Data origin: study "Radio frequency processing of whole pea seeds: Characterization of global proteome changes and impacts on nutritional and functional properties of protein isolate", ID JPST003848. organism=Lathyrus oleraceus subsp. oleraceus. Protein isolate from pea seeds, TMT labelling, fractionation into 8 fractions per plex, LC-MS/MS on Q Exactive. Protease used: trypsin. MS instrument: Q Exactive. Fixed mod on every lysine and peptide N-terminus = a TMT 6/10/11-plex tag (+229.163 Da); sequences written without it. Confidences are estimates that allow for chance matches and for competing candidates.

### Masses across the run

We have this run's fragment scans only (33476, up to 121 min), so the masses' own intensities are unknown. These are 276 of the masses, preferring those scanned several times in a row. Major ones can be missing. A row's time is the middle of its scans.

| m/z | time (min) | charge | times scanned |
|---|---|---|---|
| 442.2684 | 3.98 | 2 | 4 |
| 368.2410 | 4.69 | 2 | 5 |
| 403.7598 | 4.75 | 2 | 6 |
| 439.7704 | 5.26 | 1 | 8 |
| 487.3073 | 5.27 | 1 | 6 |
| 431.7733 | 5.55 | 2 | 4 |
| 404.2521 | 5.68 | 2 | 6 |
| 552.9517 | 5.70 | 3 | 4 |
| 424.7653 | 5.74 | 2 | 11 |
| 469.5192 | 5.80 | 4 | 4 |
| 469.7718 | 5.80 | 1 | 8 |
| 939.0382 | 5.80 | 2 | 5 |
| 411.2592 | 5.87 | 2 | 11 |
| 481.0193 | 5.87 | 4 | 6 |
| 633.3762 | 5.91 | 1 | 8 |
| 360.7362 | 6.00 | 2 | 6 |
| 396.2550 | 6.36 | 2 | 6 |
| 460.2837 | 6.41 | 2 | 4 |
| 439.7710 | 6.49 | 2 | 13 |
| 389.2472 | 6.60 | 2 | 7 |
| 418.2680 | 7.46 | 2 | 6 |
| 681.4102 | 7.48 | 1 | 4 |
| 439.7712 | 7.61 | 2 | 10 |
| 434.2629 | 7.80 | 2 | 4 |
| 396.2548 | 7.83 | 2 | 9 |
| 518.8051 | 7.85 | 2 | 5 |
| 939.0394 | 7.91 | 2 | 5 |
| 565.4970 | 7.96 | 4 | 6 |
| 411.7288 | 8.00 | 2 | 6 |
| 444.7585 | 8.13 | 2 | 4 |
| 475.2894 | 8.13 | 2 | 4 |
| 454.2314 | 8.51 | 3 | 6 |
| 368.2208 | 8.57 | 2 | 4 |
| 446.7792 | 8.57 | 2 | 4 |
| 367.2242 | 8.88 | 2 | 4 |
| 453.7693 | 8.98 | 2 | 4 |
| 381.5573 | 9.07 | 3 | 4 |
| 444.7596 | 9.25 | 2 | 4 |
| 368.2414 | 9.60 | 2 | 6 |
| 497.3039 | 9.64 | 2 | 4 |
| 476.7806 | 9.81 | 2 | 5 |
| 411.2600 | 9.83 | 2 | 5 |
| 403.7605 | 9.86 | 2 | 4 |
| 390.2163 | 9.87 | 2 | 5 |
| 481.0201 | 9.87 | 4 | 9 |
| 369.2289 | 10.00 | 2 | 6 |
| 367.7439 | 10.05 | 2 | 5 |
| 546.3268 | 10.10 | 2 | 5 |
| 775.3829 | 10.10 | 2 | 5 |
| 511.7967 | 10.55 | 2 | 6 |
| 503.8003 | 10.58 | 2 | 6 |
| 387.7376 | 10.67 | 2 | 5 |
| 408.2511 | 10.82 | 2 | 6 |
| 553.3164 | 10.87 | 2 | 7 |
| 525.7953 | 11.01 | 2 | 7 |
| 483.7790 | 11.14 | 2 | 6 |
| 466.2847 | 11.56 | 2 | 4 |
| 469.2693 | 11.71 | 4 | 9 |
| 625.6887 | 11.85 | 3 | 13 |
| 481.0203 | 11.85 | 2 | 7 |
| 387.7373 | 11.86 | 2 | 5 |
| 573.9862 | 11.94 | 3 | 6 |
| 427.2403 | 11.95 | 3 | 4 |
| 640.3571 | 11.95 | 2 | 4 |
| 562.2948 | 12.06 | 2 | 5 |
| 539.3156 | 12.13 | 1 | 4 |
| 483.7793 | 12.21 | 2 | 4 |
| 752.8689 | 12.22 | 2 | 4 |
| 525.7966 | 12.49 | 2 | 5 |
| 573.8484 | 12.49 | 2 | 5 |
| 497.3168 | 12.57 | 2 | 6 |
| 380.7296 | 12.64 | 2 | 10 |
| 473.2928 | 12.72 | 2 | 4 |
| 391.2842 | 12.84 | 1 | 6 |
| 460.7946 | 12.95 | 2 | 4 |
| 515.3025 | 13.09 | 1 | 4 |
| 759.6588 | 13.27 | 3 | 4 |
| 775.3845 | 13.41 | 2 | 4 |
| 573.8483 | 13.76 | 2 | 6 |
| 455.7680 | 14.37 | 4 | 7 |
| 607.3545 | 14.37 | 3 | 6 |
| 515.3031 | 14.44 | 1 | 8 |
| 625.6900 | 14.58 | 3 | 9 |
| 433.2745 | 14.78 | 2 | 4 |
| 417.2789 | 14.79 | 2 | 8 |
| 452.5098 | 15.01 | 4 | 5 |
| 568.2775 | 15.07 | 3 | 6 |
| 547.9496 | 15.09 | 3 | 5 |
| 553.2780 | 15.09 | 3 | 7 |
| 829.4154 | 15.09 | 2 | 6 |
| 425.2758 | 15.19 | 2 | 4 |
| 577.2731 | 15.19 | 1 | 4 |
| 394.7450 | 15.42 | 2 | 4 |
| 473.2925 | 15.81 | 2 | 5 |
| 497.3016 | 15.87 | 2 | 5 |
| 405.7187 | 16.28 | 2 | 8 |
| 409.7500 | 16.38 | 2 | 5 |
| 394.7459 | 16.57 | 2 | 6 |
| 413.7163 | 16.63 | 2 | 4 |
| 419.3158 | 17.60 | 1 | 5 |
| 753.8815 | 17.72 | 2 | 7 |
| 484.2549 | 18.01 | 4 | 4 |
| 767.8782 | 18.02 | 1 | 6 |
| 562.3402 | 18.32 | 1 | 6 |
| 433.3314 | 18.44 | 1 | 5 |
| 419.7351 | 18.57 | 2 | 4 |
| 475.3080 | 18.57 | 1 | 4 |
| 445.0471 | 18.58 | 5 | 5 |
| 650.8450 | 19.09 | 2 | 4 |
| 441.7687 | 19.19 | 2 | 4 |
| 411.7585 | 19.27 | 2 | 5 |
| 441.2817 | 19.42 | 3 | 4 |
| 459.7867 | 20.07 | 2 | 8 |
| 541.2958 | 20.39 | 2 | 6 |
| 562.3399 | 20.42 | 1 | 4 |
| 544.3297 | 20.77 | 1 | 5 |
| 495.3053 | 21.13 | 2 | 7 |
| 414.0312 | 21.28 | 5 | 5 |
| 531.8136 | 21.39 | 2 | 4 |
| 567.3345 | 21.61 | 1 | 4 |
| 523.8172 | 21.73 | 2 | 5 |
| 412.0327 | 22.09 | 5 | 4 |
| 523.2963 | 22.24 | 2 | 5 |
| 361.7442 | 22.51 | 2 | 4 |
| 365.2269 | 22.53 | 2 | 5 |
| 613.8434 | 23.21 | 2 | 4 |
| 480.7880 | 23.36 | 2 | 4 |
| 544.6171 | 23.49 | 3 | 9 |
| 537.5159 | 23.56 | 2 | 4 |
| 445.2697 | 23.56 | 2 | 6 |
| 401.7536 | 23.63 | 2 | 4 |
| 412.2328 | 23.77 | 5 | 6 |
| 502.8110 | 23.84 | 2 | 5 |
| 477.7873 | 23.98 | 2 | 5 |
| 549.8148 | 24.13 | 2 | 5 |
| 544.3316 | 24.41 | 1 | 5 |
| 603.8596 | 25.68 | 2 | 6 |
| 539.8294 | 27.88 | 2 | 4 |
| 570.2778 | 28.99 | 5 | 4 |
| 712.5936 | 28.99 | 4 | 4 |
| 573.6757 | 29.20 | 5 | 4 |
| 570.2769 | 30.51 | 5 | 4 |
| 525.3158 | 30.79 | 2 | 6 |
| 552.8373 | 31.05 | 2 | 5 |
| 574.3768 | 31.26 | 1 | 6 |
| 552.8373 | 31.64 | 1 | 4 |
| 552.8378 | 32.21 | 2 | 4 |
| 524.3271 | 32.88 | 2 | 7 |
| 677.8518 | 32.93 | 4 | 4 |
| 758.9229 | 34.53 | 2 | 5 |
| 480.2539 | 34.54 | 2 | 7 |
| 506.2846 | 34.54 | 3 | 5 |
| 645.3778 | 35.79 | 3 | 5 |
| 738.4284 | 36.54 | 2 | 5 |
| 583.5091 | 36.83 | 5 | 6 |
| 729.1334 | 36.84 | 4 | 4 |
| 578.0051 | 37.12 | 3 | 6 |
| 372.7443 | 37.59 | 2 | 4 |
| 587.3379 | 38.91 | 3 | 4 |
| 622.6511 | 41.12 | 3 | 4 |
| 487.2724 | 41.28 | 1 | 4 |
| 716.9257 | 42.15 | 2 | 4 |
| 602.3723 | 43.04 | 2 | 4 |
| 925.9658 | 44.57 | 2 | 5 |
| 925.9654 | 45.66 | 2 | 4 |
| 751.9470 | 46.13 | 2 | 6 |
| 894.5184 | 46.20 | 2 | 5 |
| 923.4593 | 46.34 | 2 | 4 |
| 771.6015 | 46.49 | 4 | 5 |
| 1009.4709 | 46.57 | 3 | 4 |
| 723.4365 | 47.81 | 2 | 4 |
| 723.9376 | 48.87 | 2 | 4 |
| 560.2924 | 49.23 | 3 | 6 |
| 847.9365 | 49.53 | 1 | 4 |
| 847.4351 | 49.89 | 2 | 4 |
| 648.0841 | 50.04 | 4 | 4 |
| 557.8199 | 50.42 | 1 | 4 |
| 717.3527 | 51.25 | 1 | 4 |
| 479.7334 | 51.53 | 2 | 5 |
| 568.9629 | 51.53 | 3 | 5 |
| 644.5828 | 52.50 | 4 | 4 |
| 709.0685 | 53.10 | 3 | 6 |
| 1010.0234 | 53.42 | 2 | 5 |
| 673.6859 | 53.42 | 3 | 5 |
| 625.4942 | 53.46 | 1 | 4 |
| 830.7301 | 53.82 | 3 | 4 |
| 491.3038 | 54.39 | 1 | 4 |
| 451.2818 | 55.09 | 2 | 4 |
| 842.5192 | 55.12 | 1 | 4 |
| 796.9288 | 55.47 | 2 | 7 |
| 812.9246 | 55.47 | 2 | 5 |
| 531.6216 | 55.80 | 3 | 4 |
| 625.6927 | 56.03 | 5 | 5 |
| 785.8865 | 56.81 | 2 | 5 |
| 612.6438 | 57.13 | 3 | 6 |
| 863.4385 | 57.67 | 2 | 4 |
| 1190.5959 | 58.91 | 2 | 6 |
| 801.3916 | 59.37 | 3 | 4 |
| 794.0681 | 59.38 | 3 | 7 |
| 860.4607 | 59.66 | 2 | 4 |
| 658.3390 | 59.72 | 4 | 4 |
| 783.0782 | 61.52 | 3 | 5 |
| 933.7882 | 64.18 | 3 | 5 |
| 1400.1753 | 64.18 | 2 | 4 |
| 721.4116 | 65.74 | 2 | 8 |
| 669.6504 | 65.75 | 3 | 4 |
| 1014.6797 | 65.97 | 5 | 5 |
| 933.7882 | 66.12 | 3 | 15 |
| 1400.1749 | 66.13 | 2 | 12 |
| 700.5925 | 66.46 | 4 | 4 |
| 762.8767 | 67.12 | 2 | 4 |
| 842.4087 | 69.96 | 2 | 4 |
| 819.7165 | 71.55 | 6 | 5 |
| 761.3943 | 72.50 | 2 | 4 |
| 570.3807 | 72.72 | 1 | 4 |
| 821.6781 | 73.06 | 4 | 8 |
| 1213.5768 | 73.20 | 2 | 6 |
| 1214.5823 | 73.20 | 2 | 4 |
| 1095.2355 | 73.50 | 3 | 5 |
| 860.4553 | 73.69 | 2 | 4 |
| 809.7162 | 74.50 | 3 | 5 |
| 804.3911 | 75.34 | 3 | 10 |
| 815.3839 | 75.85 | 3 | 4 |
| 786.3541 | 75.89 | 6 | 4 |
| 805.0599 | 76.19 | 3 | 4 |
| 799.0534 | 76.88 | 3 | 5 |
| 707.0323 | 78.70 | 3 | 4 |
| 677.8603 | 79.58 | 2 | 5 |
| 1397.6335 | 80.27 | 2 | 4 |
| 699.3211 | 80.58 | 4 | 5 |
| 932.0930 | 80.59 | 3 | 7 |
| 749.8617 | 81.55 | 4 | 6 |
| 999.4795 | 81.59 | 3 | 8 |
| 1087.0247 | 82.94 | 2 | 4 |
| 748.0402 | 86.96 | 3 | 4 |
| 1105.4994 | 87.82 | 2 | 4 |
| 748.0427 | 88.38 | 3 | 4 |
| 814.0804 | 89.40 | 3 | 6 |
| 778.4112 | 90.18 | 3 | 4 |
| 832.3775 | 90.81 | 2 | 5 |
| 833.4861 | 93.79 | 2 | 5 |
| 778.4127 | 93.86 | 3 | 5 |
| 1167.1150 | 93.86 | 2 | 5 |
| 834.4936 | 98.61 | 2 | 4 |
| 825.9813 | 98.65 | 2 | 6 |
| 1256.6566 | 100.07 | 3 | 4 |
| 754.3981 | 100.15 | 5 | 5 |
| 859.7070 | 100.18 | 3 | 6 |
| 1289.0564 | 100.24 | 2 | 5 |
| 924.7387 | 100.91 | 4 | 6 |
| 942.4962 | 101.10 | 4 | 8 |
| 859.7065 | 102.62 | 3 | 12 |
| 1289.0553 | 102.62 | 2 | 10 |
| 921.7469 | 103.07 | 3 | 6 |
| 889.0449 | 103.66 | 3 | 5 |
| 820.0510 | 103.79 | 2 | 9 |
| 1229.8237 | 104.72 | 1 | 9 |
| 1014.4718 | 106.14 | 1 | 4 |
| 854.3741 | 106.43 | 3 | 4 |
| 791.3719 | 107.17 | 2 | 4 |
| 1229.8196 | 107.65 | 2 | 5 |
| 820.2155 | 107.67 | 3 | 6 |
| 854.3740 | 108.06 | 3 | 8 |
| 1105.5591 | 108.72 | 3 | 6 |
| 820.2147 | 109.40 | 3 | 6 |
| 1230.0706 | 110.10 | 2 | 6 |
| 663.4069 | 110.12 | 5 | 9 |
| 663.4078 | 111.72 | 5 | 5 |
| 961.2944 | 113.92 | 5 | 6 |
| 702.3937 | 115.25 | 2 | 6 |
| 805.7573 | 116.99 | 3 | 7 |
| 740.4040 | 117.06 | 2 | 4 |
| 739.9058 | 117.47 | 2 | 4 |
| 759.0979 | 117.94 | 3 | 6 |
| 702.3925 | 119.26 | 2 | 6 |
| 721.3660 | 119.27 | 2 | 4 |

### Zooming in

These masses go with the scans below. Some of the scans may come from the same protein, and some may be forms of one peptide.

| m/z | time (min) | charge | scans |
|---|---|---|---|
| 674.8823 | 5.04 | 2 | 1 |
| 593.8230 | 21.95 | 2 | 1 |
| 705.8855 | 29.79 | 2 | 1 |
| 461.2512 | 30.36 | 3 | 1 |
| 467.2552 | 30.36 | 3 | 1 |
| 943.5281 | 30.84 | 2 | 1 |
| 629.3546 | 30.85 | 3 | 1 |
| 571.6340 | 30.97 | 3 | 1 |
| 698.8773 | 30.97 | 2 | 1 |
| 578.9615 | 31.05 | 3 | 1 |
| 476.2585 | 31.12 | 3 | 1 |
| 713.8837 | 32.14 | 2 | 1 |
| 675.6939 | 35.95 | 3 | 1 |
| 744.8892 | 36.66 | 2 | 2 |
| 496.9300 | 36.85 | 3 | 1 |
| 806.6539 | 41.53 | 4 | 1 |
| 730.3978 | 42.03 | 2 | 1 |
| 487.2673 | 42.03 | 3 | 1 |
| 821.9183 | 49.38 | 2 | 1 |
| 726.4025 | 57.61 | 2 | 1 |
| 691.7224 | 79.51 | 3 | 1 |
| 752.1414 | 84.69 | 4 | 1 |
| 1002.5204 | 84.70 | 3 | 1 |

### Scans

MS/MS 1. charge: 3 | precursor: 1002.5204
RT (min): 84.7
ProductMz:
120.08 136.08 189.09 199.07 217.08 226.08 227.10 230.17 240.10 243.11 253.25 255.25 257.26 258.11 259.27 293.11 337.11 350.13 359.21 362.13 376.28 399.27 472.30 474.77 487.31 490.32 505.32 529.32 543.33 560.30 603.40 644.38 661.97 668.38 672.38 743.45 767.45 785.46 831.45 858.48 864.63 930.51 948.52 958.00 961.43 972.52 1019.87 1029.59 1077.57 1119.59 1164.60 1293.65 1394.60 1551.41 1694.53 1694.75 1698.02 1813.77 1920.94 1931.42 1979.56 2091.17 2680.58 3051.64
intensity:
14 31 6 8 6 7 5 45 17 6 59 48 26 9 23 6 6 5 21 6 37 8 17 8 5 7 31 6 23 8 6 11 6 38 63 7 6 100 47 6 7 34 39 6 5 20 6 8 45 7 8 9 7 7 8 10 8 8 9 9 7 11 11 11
Peak annotations: 136.08 Y immonium; 189.09 internal ES-CO; 199.07 internal ES-H2O; 217.08 internal ES; 230.17 cleaved tag; 240.10 internal EQ-H2O; 243.11 internal QN; 258.11 internal EQ; 293.11 internal YE; 359.21 b1+; 376.28 y1+; 472.30 b2+; 487.31 y2-H2O+; 505.32 y2+; 543.33 b3+; 644.38 a4+; 668.38 y3+; 672.38 b4+; 767.45 b5-H2O+; 785.46 b5+; 831.45 y4+; 930.51 y5+; 948.52 b6+; 1029.59 y6+; 1077.57 b7+; 1164.60 b8+; 1293.65 b9+
Best candidate: EIAELYESEQNIEQAVVYYEK - near certain, 99%
Protein: Alpha-soluble NSF attachment protein (KIW84_053848, A0A9D4WW82)

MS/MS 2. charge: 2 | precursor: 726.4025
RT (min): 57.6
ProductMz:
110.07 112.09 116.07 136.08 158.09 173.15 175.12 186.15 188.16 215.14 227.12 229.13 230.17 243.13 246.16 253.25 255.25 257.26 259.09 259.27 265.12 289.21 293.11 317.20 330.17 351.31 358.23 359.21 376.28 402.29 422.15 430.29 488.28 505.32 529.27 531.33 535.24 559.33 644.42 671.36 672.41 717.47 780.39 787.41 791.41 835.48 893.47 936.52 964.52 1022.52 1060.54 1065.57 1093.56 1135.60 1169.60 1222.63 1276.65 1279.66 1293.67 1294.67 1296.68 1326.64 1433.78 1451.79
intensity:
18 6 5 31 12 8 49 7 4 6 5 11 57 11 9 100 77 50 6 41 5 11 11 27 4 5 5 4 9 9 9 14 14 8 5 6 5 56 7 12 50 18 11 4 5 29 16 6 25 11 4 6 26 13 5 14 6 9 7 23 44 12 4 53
Peak annotations: 112.09 R-NH3 immonium; 136.08 Y immonium; 158.09 y1-NH3+; 175.12 y1+; 229.13 y2-NH3+; 230.17 cleaved tag; 246.16 y2+; 289.21 a1+; 317.20 b1+; 402.29 a2+; 422.15 internal YEE; 430.29 b2+; 488.28 y4+; 531.33 a3+; 535.24 internal EIYE; 559.33 b3+; 644.42 a4+; 672.41 b4+; 780.39 y6+; 835.48 b5+; 893.47 y7+; 936.52 a6+; 964.52 b6+; 1022.52 y8+; 1065.57 a7+; 1093.56 b7+; 1135.60 y9+; 1451.79 p+
Best candidate: SIEIYEEIAR - near certain, 99%
Protein: Alpha-soluble NSF attachment protein (KIW84_053848, A0A9D4WW82)

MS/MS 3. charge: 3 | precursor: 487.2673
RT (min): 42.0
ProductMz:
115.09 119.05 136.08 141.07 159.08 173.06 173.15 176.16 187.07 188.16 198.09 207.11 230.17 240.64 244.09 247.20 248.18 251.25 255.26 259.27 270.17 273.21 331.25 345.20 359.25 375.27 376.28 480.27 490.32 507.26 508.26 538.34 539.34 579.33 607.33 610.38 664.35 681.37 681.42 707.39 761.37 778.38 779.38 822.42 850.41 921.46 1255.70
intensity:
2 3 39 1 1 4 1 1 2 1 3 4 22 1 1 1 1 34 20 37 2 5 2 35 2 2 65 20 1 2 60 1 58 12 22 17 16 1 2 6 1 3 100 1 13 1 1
Peak annotations: 136.08 Y immonium; 159.08 internal DA-CO; 173.06 internal GD; 187.07 internal DA; 230.17 cleaved tag; 244.09 internal GDA; 270.17 y2++; 345.20 b1+; 359.25 y1-NH3+; 376.28 y1+; 480.27 a2+; 508.26 b2+; 539.34 y2+; 579.33 a3+; 607.33 b3+; 610.38 y3+; 664.35 b4+; 681.42 y4+; 761.37 b5-H2O+; 779.38 b5+; 822.42 a6+; 850.41 b6+
Best candidate: DYVGDAAYK - near certain, 99%
Protein: Uncharacterized protein (KIW84_040763, A0A9D5AKI1)

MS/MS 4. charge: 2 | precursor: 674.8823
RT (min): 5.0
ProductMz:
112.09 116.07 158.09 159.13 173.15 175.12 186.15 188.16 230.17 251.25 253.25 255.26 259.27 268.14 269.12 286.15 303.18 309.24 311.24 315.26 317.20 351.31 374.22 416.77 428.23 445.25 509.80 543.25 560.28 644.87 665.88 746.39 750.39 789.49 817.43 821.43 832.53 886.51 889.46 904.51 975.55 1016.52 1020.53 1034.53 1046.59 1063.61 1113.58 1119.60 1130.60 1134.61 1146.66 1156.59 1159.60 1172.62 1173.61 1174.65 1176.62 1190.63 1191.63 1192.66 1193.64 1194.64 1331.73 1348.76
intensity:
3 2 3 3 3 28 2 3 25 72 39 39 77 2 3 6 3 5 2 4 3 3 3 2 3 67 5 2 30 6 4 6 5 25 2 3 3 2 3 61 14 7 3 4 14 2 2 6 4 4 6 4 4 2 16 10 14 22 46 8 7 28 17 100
Peak annotations: 112.09 R-NH3 immonium; 158.09 y1-NH3+; 175.12 y1+; 230.17 cleaved tag; 286.15 y2-NH3+; 303.18 y2+; 317.20 b1+; 374.22 y3+; 428.23 y4-NH3+; 445.25 y4+; 543.25 y5-NH3+; 560.28 y5+; 665.88 p-H2O++; 789.49 b3+; 886.51 b4-H2O+; 904.51 b4+; 975.55 b5+; 1046.59 b6+; 1146.66 a7+; 1174.65 b7+; 1348.76 p+
Best candidate: SKDDAAQR - near certain, 99%
Protein: Uncharacterized protein (KIW84_040763, A0A9D5AKI1)

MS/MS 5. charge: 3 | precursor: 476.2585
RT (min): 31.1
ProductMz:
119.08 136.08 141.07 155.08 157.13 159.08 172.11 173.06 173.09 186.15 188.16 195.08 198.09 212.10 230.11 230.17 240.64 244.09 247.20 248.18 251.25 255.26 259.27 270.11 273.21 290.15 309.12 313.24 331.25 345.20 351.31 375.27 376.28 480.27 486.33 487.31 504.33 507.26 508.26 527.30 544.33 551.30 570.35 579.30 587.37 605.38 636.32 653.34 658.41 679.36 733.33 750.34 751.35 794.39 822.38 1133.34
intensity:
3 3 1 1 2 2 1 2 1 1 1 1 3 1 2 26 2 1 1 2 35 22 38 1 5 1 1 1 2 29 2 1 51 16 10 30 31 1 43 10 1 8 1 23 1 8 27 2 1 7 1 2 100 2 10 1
Peak annotations: 136.08 Y immonium; 155.08 internal AT-H2O; 173.06 internal GD; 173.09 internal AT; 212.10 internal TQ-H2O; 230.11 internal TQ; 230.17 cleaved tag; 244.09 internal AGD; 345.20 b1+; 376.28 y1+; 480.27 a2+; 486.33 y2-H2O+; 487.31 y2-NH3+; 504.33 y2+; 508.26 b2+; 551.30 a3+; 579.30 b3+; 587.37 y3-H2O+; 605.38 y3+; 636.32 b4+; 658.41 y4-H2O+; 733.33 b5-H2O+; 751.35 b5+; 794.39 a6+; 822.38 b6+
Best candidate: DYAGDATQK - near certain, 99%
Protein: Uncharacterized protein (KIW84_040763, A0A9D5AKI1)

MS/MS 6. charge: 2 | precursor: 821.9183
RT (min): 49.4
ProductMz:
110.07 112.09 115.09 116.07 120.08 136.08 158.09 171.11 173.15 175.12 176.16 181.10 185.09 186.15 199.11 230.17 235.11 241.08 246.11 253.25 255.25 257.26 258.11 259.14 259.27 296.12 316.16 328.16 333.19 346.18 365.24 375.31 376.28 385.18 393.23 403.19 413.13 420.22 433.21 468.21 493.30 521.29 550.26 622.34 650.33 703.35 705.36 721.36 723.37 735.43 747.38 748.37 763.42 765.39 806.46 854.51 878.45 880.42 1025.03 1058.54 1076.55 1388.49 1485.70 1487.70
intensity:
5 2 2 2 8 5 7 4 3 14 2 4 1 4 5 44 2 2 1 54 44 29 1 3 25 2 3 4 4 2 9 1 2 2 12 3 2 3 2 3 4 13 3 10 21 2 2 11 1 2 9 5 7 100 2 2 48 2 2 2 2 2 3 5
Peak annotations: 112.09 R-NH3 immonium; 120.08 F immonium; 136.08 Y immonium; 158.09 y1-NH3+; 171.11 internal PT-CO; 175.12 y1+; 181.10 internal PT-H2O; 199.11 internal PT; 230.17 cleaved tag; 235.11 internal FS; 246.11 internal SGT; 258.11 internal QE; 259.14 y2-NH3+; 316.16 y3-NH3+; 328.16 internal PTF-H2O; 333.19 y3+; 346.18 internal PTF; 365.24 a1+; 393.23 b1+; 403.19 y4-NH3+; 420.22 y4+; 433.21 internal PTFS; 493.30 a2+; 521.29 b2+; 550.26 y5-NH3+; 622.34 a3+; 650.33 b3+; 735.43 a4+; 747.38 y7-H2O+; 748.37 y7-NH3+; 763.42 b4+; 765.39 y7+; 878.45 b5+; 880.42 y8+; 1058.54 b7-H2O+; 1076.55 b7+
Best candidate: YQELDPTFSGTR - near certain, 99%
Protein: Alpha-soluble NSF attachment protein (KIW84_053848, A0A9D4WW82)

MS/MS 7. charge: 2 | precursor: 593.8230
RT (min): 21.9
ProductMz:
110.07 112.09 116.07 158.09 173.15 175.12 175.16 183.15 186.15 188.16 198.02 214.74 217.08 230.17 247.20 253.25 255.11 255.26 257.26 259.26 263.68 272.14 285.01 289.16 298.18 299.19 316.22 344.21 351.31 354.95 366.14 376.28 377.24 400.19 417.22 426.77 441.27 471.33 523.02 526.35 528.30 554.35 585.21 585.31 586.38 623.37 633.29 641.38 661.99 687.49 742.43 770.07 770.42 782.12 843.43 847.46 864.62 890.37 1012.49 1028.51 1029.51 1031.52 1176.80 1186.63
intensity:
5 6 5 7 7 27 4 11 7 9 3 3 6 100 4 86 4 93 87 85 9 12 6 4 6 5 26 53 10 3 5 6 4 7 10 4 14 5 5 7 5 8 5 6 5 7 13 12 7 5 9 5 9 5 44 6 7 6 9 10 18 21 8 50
Peak annotations: 112.09 R-NH3 immonium; 158.09 y1-NH3+; 175.12 y1+; 230.17 cleaved tag; 272.14 y2-NH3+; 289.16 y2+; 298.18 internal PIS; 316.22 a1+; 344.21 b1+; 400.19 y3-NH3+; 417.22 y3+; 441.27 b2+; 526.35 a3+; 554.35 b3+; 585.31 p-NH3++; 623.37 b4-H2O+; 633.29 y5+; 641.38 b4+; 742.43 a5+; 770.42 b5+; 843.43 y7+; 1186.63 p+
Best candidate: NPISEQNR - near certain, 99%
Protein: Dirigent protein (KIW84_055998, A0A9D5AKH9)

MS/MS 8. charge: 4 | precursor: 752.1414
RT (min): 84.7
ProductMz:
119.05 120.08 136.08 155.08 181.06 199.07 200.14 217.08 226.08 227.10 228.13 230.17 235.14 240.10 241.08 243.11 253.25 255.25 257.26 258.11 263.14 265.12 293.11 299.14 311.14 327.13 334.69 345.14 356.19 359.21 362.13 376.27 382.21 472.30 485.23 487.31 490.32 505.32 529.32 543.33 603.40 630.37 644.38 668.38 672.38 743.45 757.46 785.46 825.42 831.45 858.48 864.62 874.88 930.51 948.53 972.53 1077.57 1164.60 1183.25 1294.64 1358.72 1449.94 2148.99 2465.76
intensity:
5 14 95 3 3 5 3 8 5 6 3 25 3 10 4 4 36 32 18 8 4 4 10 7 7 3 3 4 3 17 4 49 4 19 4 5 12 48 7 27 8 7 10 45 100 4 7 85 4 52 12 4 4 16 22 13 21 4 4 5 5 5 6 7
Same neutral mass as scan 1, in a different charge state and at about the same time. Recurring here: scan 1's b6+, b7+, b8+, y1+, y2+, y3+, y4+ and y5+.
Peak annotations: 136.08 Y immonium; 199.07 internal ES-H2O; 200.14 internal NI-CO; 217.08 internal ES; 228.13 internal NI; 230.17 cleaved tag; 235.14 internal VY-CO; 240.10 internal EQ-H2O; 243.11 internal QN; 258.11 internal EQ; 263.14 internal VY; 265.12 internal YE-CO; 293.11 internal YE; 299.14 internal YY-CO; 327.13 internal YY; 334.69 y3++; 345.14 internal SEQ; 356.19 internal QNI; 359.21 b1+; 376.27 y1+; 472.30 b2+; 485.23 internal EQNI; 487.31 y2-H2O+; 505.32 y2+; 543.33 b3+; 644.38 a4+; 668.38 y3+; 672.38 b4+; 757.46 a5+; 785.46 b5+; 831.45 y4+; 930.51 y5+; 948.53 b6+; 1077.57 b7+; 1164.60 b8+
Best candidate: EIAELYESEQNIEQAVVYYEK - near certain, 99%
Protein: Alpha-soluble NSF attachment protein (KIW84_053848, A0A9D4WW82)

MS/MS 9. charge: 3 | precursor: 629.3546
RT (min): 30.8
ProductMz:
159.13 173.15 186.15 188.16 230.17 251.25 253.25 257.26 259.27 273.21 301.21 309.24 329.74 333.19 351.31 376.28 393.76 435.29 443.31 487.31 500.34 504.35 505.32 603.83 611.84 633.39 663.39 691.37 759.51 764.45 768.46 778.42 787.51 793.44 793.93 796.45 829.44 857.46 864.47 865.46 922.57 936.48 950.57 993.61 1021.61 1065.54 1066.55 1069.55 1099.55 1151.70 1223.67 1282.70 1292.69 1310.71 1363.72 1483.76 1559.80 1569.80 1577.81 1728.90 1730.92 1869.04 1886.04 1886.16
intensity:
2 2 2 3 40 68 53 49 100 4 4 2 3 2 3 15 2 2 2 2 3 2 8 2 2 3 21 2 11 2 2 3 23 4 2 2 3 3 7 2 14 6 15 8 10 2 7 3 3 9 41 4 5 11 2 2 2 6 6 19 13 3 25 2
Peak annotations: 230.17 cleaved tag; 273.21 a1+; 301.21 b1+; 329.74 b2++; 376.28 y1+; 487.31 y2-H2O+; 505.32 y2+; 663.39 y4+; 691.37 b9++; 759.51 a3+; 778.42 y5+; 787.51 b3+; 865.46 y6+; 922.57 a4+; 936.48 y7+; 950.57 b4+; 993.61 a5+; 1021.61 b5+; 1099.55 y8+; 1223.67 b7+; 1282.70 a8+; 1292.69 b8-H2O+; 1310.71 b8+; 1363.72 b9-H2O+; 1886.04 p+
Best candidate: AKEYASDSAEK - near certain, 99%
Protein: Uncharacterized protein (KIW84_040763, A0A9D5AKI1)

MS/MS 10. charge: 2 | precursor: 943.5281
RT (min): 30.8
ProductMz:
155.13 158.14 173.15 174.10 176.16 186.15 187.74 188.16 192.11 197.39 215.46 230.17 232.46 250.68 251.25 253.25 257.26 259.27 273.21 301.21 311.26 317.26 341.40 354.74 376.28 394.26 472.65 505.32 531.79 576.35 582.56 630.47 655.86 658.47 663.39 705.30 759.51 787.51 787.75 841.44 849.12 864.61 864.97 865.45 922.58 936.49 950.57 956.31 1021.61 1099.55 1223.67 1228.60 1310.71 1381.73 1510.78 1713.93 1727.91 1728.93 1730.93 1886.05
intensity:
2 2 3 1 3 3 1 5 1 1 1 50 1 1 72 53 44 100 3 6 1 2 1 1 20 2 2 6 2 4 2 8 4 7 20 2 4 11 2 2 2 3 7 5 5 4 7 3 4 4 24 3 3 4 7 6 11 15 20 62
Same neutral mass as scan 9, in a different charge state and at about the same time. Recurring here: that scan's b7+, b8+, y1+, y2+, y4+, y6+, y7+ and y8+.
Peak annotations: 230.17 cleaved tag; 273.21 a1+; 301.21 b1+; 376.28 y1+; 505.32 y2+; 576.35 y3+; 630.47 a2+; 655.86 b8++; 658.47 b2+; 663.39 y4+; 759.51 a3+; 787.51 b3+; 865.45 y6+; 922.58 a4+; 936.49 y7+; 950.57 b4+; 1021.61 b5+; 1099.55 y8+; 1223.67 b7+; 1228.60 y9+; 1310.71 b8+; 1381.73 b9+; 1510.78 b10+; 1886.05 p+
Best candidate: AKEYASDSAEK - near certain, 99%
Protein: Uncharacterized protein (KIW84_040763, A0A9D5AKI1)

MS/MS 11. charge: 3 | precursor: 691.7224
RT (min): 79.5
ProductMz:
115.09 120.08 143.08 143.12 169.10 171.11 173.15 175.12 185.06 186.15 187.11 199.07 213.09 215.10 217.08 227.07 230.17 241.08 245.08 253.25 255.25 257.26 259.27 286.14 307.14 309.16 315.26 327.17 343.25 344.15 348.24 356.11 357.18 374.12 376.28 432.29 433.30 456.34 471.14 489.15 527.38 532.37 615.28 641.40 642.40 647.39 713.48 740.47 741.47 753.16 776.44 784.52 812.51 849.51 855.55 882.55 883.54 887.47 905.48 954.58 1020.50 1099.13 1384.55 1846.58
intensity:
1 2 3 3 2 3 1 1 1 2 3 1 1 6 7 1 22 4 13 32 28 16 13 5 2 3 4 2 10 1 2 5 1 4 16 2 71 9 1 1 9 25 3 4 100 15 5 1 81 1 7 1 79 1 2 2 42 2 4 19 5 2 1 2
Peak annotations: 115.09 internal AA-CO; 143.08 internal AA; 143.12 internal VA-CO; 171.11 internal VA; 187.11 internal DV-CO; 215.10 internal DV; 217.08 internal DE-CO; 227.07 internal DE-H2O; 230.17 cleaved tag; 245.08 internal DE; 286.14 internal ADV; 315.26 a1+; 343.25 b1+; 344.15 internal VDE; 356.11 internal DEE-H2O; 357.18 internal ADVA; 374.12 internal DEE; 376.28 y1+; 433.30 y2+; 456.34 b2+; 489.15 internal DEED; 527.38 b3+; 532.37 y3+; 642.40 b4+; 647.39 y4+; 713.48 a5+; 741.47 b5+; 776.44 y5+; 784.52 a6+; 812.51 b6+; 855.55 a7+; 883.54 b7+; 887.47 y6-H2O+; 905.48 y6+; 954.58 b8+; 1020.50 y7+
Best candidate: LLADVAAAVDEEDVGK - near certain, 99%
Protein: Alpha-soluble NSF attachment protein (KIW84_053848, A0A9D4WW82)

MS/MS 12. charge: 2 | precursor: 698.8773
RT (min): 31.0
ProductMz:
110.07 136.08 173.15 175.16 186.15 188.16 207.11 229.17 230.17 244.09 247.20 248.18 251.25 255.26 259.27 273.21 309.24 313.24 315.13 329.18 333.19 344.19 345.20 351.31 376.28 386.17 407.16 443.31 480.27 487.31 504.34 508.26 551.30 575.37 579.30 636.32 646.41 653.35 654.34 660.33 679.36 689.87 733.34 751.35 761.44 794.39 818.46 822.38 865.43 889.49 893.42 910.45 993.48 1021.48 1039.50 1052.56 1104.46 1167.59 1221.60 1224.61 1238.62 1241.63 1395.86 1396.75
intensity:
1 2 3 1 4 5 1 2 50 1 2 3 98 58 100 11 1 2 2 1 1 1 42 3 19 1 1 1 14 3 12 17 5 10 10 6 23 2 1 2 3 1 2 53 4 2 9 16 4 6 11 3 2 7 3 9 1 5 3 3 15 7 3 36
Peak annotations: 136.08 Y immonium; 230.17 cleaved tag; 244.09 internal AGD; 315.13 internal AGDA; 345.20 b1+; 376.28 y1+; 386.17 internal DAAQ; 407.16 internal YAGD; 480.27 a2+; 487.31 y2-NH3+; 504.34 y2+; 508.26 b2+; 551.30 a3+; 575.37 y3+; 579.30 b3+; 636.32 b4+; 646.41 y4+; 689.87 p-H2O++; 733.34 b5-H2O+; 751.35 b5+; 761.44 y5+; 794.39 a6+; 818.46 y6+; 822.38 b6+; 865.43 a7+; 889.49 y7+; 893.42 b7+; 993.48 a8+; 1021.48 b8+; 1052.56 y8+; 1396.75 p+
Best candidate: DYAGDAAQK - near certain, 99%
Protein: Uncharacterized protein (KIW84_040763, A0A9D5AKI1)

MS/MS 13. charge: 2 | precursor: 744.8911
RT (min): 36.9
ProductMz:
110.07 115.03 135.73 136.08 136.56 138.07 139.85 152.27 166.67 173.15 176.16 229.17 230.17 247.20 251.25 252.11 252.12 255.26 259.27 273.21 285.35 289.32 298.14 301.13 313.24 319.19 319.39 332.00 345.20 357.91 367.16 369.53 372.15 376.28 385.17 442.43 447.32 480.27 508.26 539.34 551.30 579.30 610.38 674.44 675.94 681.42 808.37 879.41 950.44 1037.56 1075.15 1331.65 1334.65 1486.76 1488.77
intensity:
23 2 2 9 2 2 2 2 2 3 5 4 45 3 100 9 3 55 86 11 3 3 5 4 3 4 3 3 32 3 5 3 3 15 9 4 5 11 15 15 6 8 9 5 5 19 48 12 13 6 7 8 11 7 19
Peak annotations: 136.08 Y immonium; 230.17 cleaved tag; 345.20 b1+; 372.15 internal ANDA; 376.28 y1+; 480.27 a2+; 508.26 b2+; 539.34 y2+; 551.30 a3+; 579.30 b3+; 610.38 y3+; 681.42 y4+; 808.37 b5+; 879.41 b6+; 950.44 b7+; 1488.77 p+
Best candidate: DYANDAAYK - near certain, 99%
Protein: Uncharacterized protein (KIW84_040763, A0A9D5AKI1)

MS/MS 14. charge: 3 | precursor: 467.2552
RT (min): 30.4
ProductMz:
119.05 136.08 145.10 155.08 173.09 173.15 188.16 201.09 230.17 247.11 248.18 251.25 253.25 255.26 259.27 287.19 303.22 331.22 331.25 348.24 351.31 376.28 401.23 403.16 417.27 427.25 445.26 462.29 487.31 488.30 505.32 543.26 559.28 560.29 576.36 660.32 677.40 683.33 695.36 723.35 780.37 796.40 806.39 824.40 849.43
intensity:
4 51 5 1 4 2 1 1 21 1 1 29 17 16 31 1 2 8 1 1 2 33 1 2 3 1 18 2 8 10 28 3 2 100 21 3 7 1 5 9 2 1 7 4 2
Peak annotations: 136.08 Y immonium; 145.10 internal TA-CO; 155.08 internal TA-H2O; 173.09 internal TA; 201.09 internal AE; 230.17 cleaved tag; 303.22 a1+; 331.22 b1+; 376.28 y1+; 417.27 a2+; 427.25 b2-H2O+; 445.26 b2+; 487.31 y2-H2O+; 505.32 y2+; 543.26 b3-NH3+; 560.29 b3+; 576.36 y3+; 677.40 y4+; 695.36 a4+; 723.35 b4+; 796.40 a5+; 806.39 b5-H2O+; 824.40 b5+
Best candidate: TNDYTAEK - near certain, 99%
Protein: Uncharacterized protein (KIW84_040763, A0A9D5AKI1)

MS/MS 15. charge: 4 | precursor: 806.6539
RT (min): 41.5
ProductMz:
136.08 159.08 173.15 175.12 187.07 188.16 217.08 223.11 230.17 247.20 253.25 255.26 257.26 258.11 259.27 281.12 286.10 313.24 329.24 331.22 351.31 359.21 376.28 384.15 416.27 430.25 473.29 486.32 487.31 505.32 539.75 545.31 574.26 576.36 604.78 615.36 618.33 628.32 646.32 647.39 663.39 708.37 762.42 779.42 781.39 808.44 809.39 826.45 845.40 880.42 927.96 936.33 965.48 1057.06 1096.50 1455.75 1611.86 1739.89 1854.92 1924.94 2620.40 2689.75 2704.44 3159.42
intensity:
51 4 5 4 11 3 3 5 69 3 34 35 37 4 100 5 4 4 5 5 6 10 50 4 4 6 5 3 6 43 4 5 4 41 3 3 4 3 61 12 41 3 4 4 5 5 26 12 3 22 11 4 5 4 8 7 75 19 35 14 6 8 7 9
Peak annotations: 136.08 Y immonium; 159.08 internal AS; 187.07 internal N[Deamidated]A; 217.08 internal SE; 230.17 cleaved tag; 258.11 internal N[Deamidated]AA; 331.22 a1+; 359.21 b1+; 376.28 y1+; 430.25 b2+; 473.29 internal KN[Deamidated]; 486.32 internal QK; 487.31 y2-H2O+; 505.32 y2+; 576.36 y3+; 615.36 internal KN[Deamidated]AA; 618.33 a4+; 628.32 b4-H2O+; 646.32 b4+; 663.39 y4+; 781.39 a5+; 808.44 y5-H2O+; 809.39 b5+; 826.45 y5+; 880.42 b6+; 927.96 b13++; 1096.50 b8+; 1739.89 b12+; 1854.92 b13+
Best candidate: EASEYATDSAQKN[Deamidated]AASGAGEYSAEK - likely, 75%; or EASEYATDSAQKNAASGAGEYSAEK via the M+1 peak - long shot, 10%; or EASEYATDSAQ[Deamidated]KNAASGAGEYSAEK - long shot, 5%
The extra dalton could be deamidation or an isotope peak.
Protein: Uncharacterized protein (KIW84_040763, A0A9D5AKI1)

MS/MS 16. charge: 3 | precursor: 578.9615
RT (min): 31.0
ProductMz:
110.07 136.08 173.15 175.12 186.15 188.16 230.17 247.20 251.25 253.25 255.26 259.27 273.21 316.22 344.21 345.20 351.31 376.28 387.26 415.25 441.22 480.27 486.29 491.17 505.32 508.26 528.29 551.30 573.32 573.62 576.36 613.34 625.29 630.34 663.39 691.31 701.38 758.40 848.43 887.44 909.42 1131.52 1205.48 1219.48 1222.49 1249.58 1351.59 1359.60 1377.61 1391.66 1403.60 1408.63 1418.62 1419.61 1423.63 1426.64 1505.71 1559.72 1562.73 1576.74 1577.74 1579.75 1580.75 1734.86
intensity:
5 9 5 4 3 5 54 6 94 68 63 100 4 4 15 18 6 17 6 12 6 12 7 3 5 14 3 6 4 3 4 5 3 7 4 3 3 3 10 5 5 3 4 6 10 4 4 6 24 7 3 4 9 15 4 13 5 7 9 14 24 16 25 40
Peak annotations: 136.08 Y immonium; 230.17 cleaved tag; 316.22 a1+; 344.21 b1+; 376.28 y1+; 387.26 a2+; 415.25 b2+; 486.29 b3+; 505.32 y2+; 573.32 b4+; 576.36 y3+; 625.29 y10++; 630.34 b5+; 663.39 y4+; 701.38 b6+; 758.40 b7+; 909.42 b8+; 1249.58 y10+; 1359.60 b12+; 1391.66 y12+; 1734.86 p+
Best candidate: NAASGAGEYSAEK plus a sodium ion in place of a proton (+21.982 Da), site not determined - toss-up, 40%
Protein: Uncharacterized protein (KIW84_040763, A0A9D5AKI1), if the peptide is right

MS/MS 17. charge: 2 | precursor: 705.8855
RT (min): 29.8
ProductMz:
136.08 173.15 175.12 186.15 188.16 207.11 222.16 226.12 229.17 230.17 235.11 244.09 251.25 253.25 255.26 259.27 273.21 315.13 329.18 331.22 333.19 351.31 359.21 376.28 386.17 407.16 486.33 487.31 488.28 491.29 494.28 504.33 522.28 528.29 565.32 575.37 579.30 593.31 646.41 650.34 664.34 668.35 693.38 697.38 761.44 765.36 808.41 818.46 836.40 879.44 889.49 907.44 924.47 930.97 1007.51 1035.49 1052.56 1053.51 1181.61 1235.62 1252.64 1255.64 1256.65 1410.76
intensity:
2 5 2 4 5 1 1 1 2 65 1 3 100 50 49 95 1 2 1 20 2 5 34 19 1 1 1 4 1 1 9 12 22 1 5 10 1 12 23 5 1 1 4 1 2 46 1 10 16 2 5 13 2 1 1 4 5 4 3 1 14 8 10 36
Peak annotations: 136.08 Y immonium; 230.17 cleaved tag; 244.09 internal AGD; 315.13 internal AGDA; 331.22 a1+; 359.21 b1+; 376.28 y1+; 386.17 internal DAAQ; 407.16 internal YAGD; 486.33 y2-H2O+; 487.31 y2-NH3+; 494.28 a2+; 504.33 y2+; 522.28 b2+; 565.32 a3+; 575.37 y3+; 593.31 b3+; 646.41 y4+; 650.34 b4+; 697.38 p-NH3++; 761.44 y5+; 765.36 b5+; 808.41 a6+; 818.46 y6+; 836.40 b6+; 879.44 a7+; 889.49 y7+; 907.44 b7+; 1035.49 b8+; 1052.56 y8+; 1410.76 p+
Best candidate: EYAGDAAQK - near certain, 99%
Protein: Uncharacterized protein (KIW84_040763, A0A9D5AKI1)

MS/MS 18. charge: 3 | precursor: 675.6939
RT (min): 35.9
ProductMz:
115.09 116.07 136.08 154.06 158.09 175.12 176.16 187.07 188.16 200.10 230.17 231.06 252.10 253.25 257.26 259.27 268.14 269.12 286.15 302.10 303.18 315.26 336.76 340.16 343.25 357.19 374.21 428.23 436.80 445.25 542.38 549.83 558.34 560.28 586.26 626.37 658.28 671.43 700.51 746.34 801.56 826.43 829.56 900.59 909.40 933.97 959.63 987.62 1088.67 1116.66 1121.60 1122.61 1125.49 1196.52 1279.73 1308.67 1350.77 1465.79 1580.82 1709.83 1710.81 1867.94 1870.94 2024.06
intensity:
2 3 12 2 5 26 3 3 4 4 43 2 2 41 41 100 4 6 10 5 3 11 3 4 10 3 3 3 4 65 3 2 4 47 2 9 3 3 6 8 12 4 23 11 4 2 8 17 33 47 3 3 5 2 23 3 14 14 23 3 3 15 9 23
Peak annotations: 136.08 Y immonium; 158.09 y1-NH3+; 175.12 y1+; 187.07 internal AN[Deamidated]; 200.10 internal AQ; 230.17 cleaved tag; 231.06 internal N[Deamidated]D; 286.15 y2-NH3+; 302.10 internal AN[Deamidated]D; 303.18 y2+; 315.26 a1+; 343.25 b1+; 357.19 y3-NH3+; 374.21 y3+; 428.23 y4-NH3+; 445.25 y4+; 549.83 b6-H2O++; 560.28 y5+; 658.28 y6-NH3+; 700.51 b2+; 746.34 y7+; 801.56 a3+; 826.43 b11++; 900.59 b4+; 909.40 y8+; 959.63 a5+; 987.62 b5+; 1088.67 a6+; 1116.66 b6+; 1125.49 y10+; 1196.52 y11+; 1279.73 b7+; 1350.77 b8+; 1465.79 b9+; 1580.82 b10+
Best candidate: IKEASEYAN[Deamidated]DAAQR - near certain, 99%
Protein: Uncharacterized protein (KIW84_040763, A0A9D5AKI1)

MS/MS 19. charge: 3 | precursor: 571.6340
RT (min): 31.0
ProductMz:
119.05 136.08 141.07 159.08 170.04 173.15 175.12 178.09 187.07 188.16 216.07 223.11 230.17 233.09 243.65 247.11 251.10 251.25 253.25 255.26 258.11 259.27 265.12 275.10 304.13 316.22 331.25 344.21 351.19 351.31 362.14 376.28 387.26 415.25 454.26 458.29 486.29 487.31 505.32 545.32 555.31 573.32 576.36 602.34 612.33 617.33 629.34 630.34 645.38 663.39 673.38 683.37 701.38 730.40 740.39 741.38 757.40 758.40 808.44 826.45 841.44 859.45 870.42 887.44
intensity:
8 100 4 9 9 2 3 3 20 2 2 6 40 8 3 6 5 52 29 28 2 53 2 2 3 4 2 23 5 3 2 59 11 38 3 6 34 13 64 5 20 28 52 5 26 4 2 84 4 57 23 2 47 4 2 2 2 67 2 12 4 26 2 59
Peak annotations: 136.08 Y immonium; 141.07 internal AS-H2O; 159.08 internal AS; 187.07 internal GE; 223.11 internal YS-CO; 230.17 cleaved tag; 233.09 internal YS-H2O; 251.10 internal YS; 258.11 internal AGE; 316.22 a1+; 344.21 b1+; 376.28 y1+; 387.26 a2+; 415.25 b2+; 458.29 a3+; 486.29 b3+; 505.32 y2+; 545.32 a4+; 555.31 b4-H2O+; 573.32 b4+; 576.36 y3+; 602.34 a5+; 612.33 b5-H2O+; 630.34 b5+; 645.38 y4-H2O+; 663.39 y4+; 673.38 a6+; 683.37 b6-H2O+; 701.38 b6+; 730.40 a7+; 740.39 b7-H2O+; 741.38 b7-NH3+; 758.40 b7+; 808.44 y5-H2O+; 826.45 y5+; 859.45 a8+; 870.42 b8-NH3+; 887.44 b8+
Best candidate: NAASGAGEYSAEK - near certain, 99%
Protein: Uncharacterized protein (KIW84_040763, A0A9D5AKI1)

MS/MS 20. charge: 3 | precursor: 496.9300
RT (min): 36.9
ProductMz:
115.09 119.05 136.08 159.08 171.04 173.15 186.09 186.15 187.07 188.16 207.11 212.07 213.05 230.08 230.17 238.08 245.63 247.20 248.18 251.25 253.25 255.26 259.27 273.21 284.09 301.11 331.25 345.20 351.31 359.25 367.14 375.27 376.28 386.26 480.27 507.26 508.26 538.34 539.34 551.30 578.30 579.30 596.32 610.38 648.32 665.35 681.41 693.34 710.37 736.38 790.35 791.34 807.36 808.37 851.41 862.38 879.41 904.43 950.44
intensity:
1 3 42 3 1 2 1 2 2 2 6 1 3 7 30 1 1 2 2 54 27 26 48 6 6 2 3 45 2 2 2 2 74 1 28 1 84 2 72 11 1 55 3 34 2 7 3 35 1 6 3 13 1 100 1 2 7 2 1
The same neutral mass as scan 13, at another charge and at about the same time. Shared peaks include that scan's b3+, b5+, b6+, b7+, y1+, y2+, y3+ and y4+.
Peak annotations: 136.08 Y immonium; 159.08 internal DA-CO; 186.09 internal AN; 187.07 internal DA; 230.08 internal ND; 230.17 cleaved tag; 301.11 internal AND; 345.20 b1+; 359.25 y1-NH3+; 376.28 y1+; 480.27 a2+; 508.26 b2+; 539.34 y2+; 551.30 a3+; 579.30 b3+; 610.38 y3+; 665.35 a4+; 681.41 y4+; 693.34 b4+; 791.34 b5-NH3+; 808.37 b5+; 851.41 a6+; 862.38 b6-NH3+; 879.41 b6+; 950.44 b7+
Best candidate: DYANDAAYK - near certain, 99%
Protein: Uncharacterized protein (KIW84_040763, A0A9D5AKI1)

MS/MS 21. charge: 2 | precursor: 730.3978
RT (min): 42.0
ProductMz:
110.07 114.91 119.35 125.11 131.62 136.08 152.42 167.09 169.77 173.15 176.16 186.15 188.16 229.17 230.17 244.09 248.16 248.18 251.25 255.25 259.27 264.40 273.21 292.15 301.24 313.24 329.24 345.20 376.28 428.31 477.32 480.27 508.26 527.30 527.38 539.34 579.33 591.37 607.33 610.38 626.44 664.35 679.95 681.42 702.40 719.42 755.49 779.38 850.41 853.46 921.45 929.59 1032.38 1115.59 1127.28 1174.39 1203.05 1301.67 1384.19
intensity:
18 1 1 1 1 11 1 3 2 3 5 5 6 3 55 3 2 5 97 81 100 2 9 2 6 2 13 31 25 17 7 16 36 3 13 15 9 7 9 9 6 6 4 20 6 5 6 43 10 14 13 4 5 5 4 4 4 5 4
Same neutral mass as scan 3, at another charge and at about the same time. Recurring here: scan 3's b3+, b4+, b5+, b6+, y1+, y2+, y3+ and y4+.
Peak annotations: 136.08 Y immonium; 230.17 cleaved tag; 244.09 internal GDA; 345.20 b1+; 376.28 y1+; 480.27 a2+; 508.26 b2+; 539.34 y2+; 579.33 a3+; 607.33 b3+; 610.38 y3+; 664.35 b4+; 681.42 y4+; 779.38 b5+; 850.41 b6+; 853.46 y6+; 921.45 b7+; 1115.59 y8+
Best candidate: DYVGDAAYK - near certain, 99%
Protein: Uncharacterized protein (KIW84_040763, A0A9D5AKI1)

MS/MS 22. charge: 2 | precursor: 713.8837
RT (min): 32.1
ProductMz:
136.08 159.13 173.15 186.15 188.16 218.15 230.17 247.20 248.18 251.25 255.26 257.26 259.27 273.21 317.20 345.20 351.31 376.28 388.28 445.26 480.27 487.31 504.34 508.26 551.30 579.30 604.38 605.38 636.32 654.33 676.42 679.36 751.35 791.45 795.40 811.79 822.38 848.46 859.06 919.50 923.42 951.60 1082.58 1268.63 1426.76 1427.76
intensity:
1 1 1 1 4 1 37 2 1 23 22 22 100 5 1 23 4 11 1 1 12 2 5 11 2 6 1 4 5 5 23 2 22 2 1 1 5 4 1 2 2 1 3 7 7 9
Same neutral mass as scan 5, in a different charge state. The peaks in common include that scan's b2+, b3+, b4+, b5+, b6+, y1+, y2+ and y3+.
Peak annotations: 136.08 Y immonium; 230.17 cleaved tag; 317.20 a1+; 345.20 b1+; 376.28 y1+; 480.27 a2+; 487.31 y2-NH3+; 504.34 y2+; 508.26 b2+; 551.30 a3+; 579.30 b3+; 605.38 y3+; 636.32 b4+; 676.42 y4+; 751.35 b5+; 791.45 y5+; 822.38 b6+; 848.46 y6+; 919.50 y7+; 923.42 b7+; 1082.58 y8+; 1426.76 p+; 1427.76 p+ isotope
Best candidate: DYAGDATQK - near certain, 99%
Protein: Uncharacterized protein (KIW84_040763, A0A9D5AKI1)

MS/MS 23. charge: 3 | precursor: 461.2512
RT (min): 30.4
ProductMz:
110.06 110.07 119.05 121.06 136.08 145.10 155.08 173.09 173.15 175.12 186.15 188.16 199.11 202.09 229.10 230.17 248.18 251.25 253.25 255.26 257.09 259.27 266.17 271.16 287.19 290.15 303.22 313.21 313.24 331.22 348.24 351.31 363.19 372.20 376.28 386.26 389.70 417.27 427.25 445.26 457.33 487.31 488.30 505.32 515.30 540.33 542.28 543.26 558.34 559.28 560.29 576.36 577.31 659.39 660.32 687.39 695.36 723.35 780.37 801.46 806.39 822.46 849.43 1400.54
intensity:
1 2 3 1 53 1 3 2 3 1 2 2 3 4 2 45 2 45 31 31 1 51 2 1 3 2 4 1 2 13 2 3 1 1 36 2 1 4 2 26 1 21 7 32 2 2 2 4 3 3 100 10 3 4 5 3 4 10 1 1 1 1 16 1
Compared with scan 14, the neutral mass is about 18.01 Da lighter. Recurring here: scan 14's b1+, b2+, b3+, b4+, y1+, y2+ and y3+. Shifted by that mass: scan 14's b5+ to 806.39, y4+ to 659.39.
Peak annotations: 136.08 Y immonium; 155.08 internal T[Dehydrated]A; 230.17 cleaved tag; 303.22 a1+; 331.22 b1+; 376.28 y1+; 417.27 a2+; 427.25 b2-H2O+; 445.26 b2+; 487.31 y2-H2O+; 505.32 y2+; 542.28 b3-H2O+; 543.26 b3-NH3+; 558.34 y3-H2O+; 560.29 b3+; 576.36 y3+; 659.39 y4+; 695.36 a4+; 723.35 b4+; 806.39 b5+; 822.46 y5+
Best candidate: TNDYT[Dehydrated]AEK - very likely, 90%
Protein: Uncharacterized protein (KIW84_040763, A0A9D5AKI1)

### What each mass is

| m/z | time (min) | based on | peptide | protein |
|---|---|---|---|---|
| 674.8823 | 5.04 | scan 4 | SKDDAAQR | Uncharacterized protein (A0A9D5AKI1) |
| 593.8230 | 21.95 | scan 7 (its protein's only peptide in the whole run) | NPISEQNR | Dirigent protein (A0A9D5AKH9) (rests on one peptide) |
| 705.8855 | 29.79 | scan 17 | EYAGDAAQK | Uncharacterized protein (A0A9D5AKI1) |
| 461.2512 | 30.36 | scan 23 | TNDYT[Dehydrated]AEK | Uncharacterized protein (A0A9D5AKI1) |
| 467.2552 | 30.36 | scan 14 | TNDYTAEK | Uncharacterized protein (A0A9D5AKI1) |
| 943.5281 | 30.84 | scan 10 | AKEYASDSAEK | Uncharacterized protein (A0A9D5AKI1) |
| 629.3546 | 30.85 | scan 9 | AKEYASDSAEK | Uncharacterized protein (A0A9D5AKI1) |
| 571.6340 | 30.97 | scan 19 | NAASGAGEYSAEK | Uncharacterized protein (A0A9D5AKI1) |
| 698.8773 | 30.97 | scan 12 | DYAGDAAQK | Uncharacterized protein (A0A9D5AKI1) |
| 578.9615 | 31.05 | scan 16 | NAASGAGEYSAEK plus a sodium ion in place of a proton (+21.982 Da), site not determined (only a guess) | Uncharacterized protein (A0A9D5AKI1), if the peptide is right |
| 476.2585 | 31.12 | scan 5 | DYAGDATQK | Uncharacterized protein (A0A9D5AKI1) |
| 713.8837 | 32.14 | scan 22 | DYAGDATQK | Uncharacterized protein (A0A9D5AKI1) |
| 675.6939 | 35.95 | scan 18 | IKEASEYAN[Deamidated]DAAQR | Uncharacterized protein (A0A9D5AKI1) |
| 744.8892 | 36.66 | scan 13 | DYANDAAYK | Uncharacterized protein (A0A9D5AKI1) |
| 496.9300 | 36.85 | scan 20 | DYANDAAYK | Uncharacterized protein (A0A9D5AKI1) |
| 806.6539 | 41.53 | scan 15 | EASEYATDSAQKN[Deamidated]AASGAGEYSAEK (uncertain) | Uncharacterized protein (A0A9D5AKI1) |
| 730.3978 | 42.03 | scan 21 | DYVGDAAYK | Uncharacterized protein (A0A9D5AKI1) |
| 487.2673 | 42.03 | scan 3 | DYVGDAAYK | Uncharacterized protein (A0A9D5AKI1) |
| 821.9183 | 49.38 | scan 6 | YQELDPTFSGTR | Alpha-soluble NSF attachment protein (A0A9D4WW82) |
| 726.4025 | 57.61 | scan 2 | SIEIYEEIAR | Alpha-soluble NSF attachment protein (A0A9D4WW82) |
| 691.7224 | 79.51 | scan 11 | LLADVAAAVDEEDVGK | Alpha-soluble NSF attachment protein (A0A9D4WW82) |
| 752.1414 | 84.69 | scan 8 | EIAELYESEQNIEQAVVYYEK | Alpha-soluble NSF attachment protein (A0A9D4WW82) |
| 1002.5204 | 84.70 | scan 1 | EIAELYESEQNIEQAVVYYEK | Alpha-soluble NSF attachment protein (A0A9D4WW82) |

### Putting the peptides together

- Scans 1, 2, 6, 8 and 11: 4 peptides of Alpha-soluble NSF attachment protein (KIW84_053848, A0A9D4WW82). These scans cover residues 117-137, 171-180, 219-230 and 234-249 of its 289 residues.
- Scans 3, 4, 5, 9, 10, 12, 13, 14, 15, 17, 18, 19, 20, 21, 22 and 23: 11 peptides of Uncharacterized protein (KIW84_040763, A0A9D5AKI1). These scans cover residues 293-311, 321-329, 332-340, 350-358, 361-369, 372-380, 392-413 and 416-440 of its 460 residues. Scan 16 may belong here too.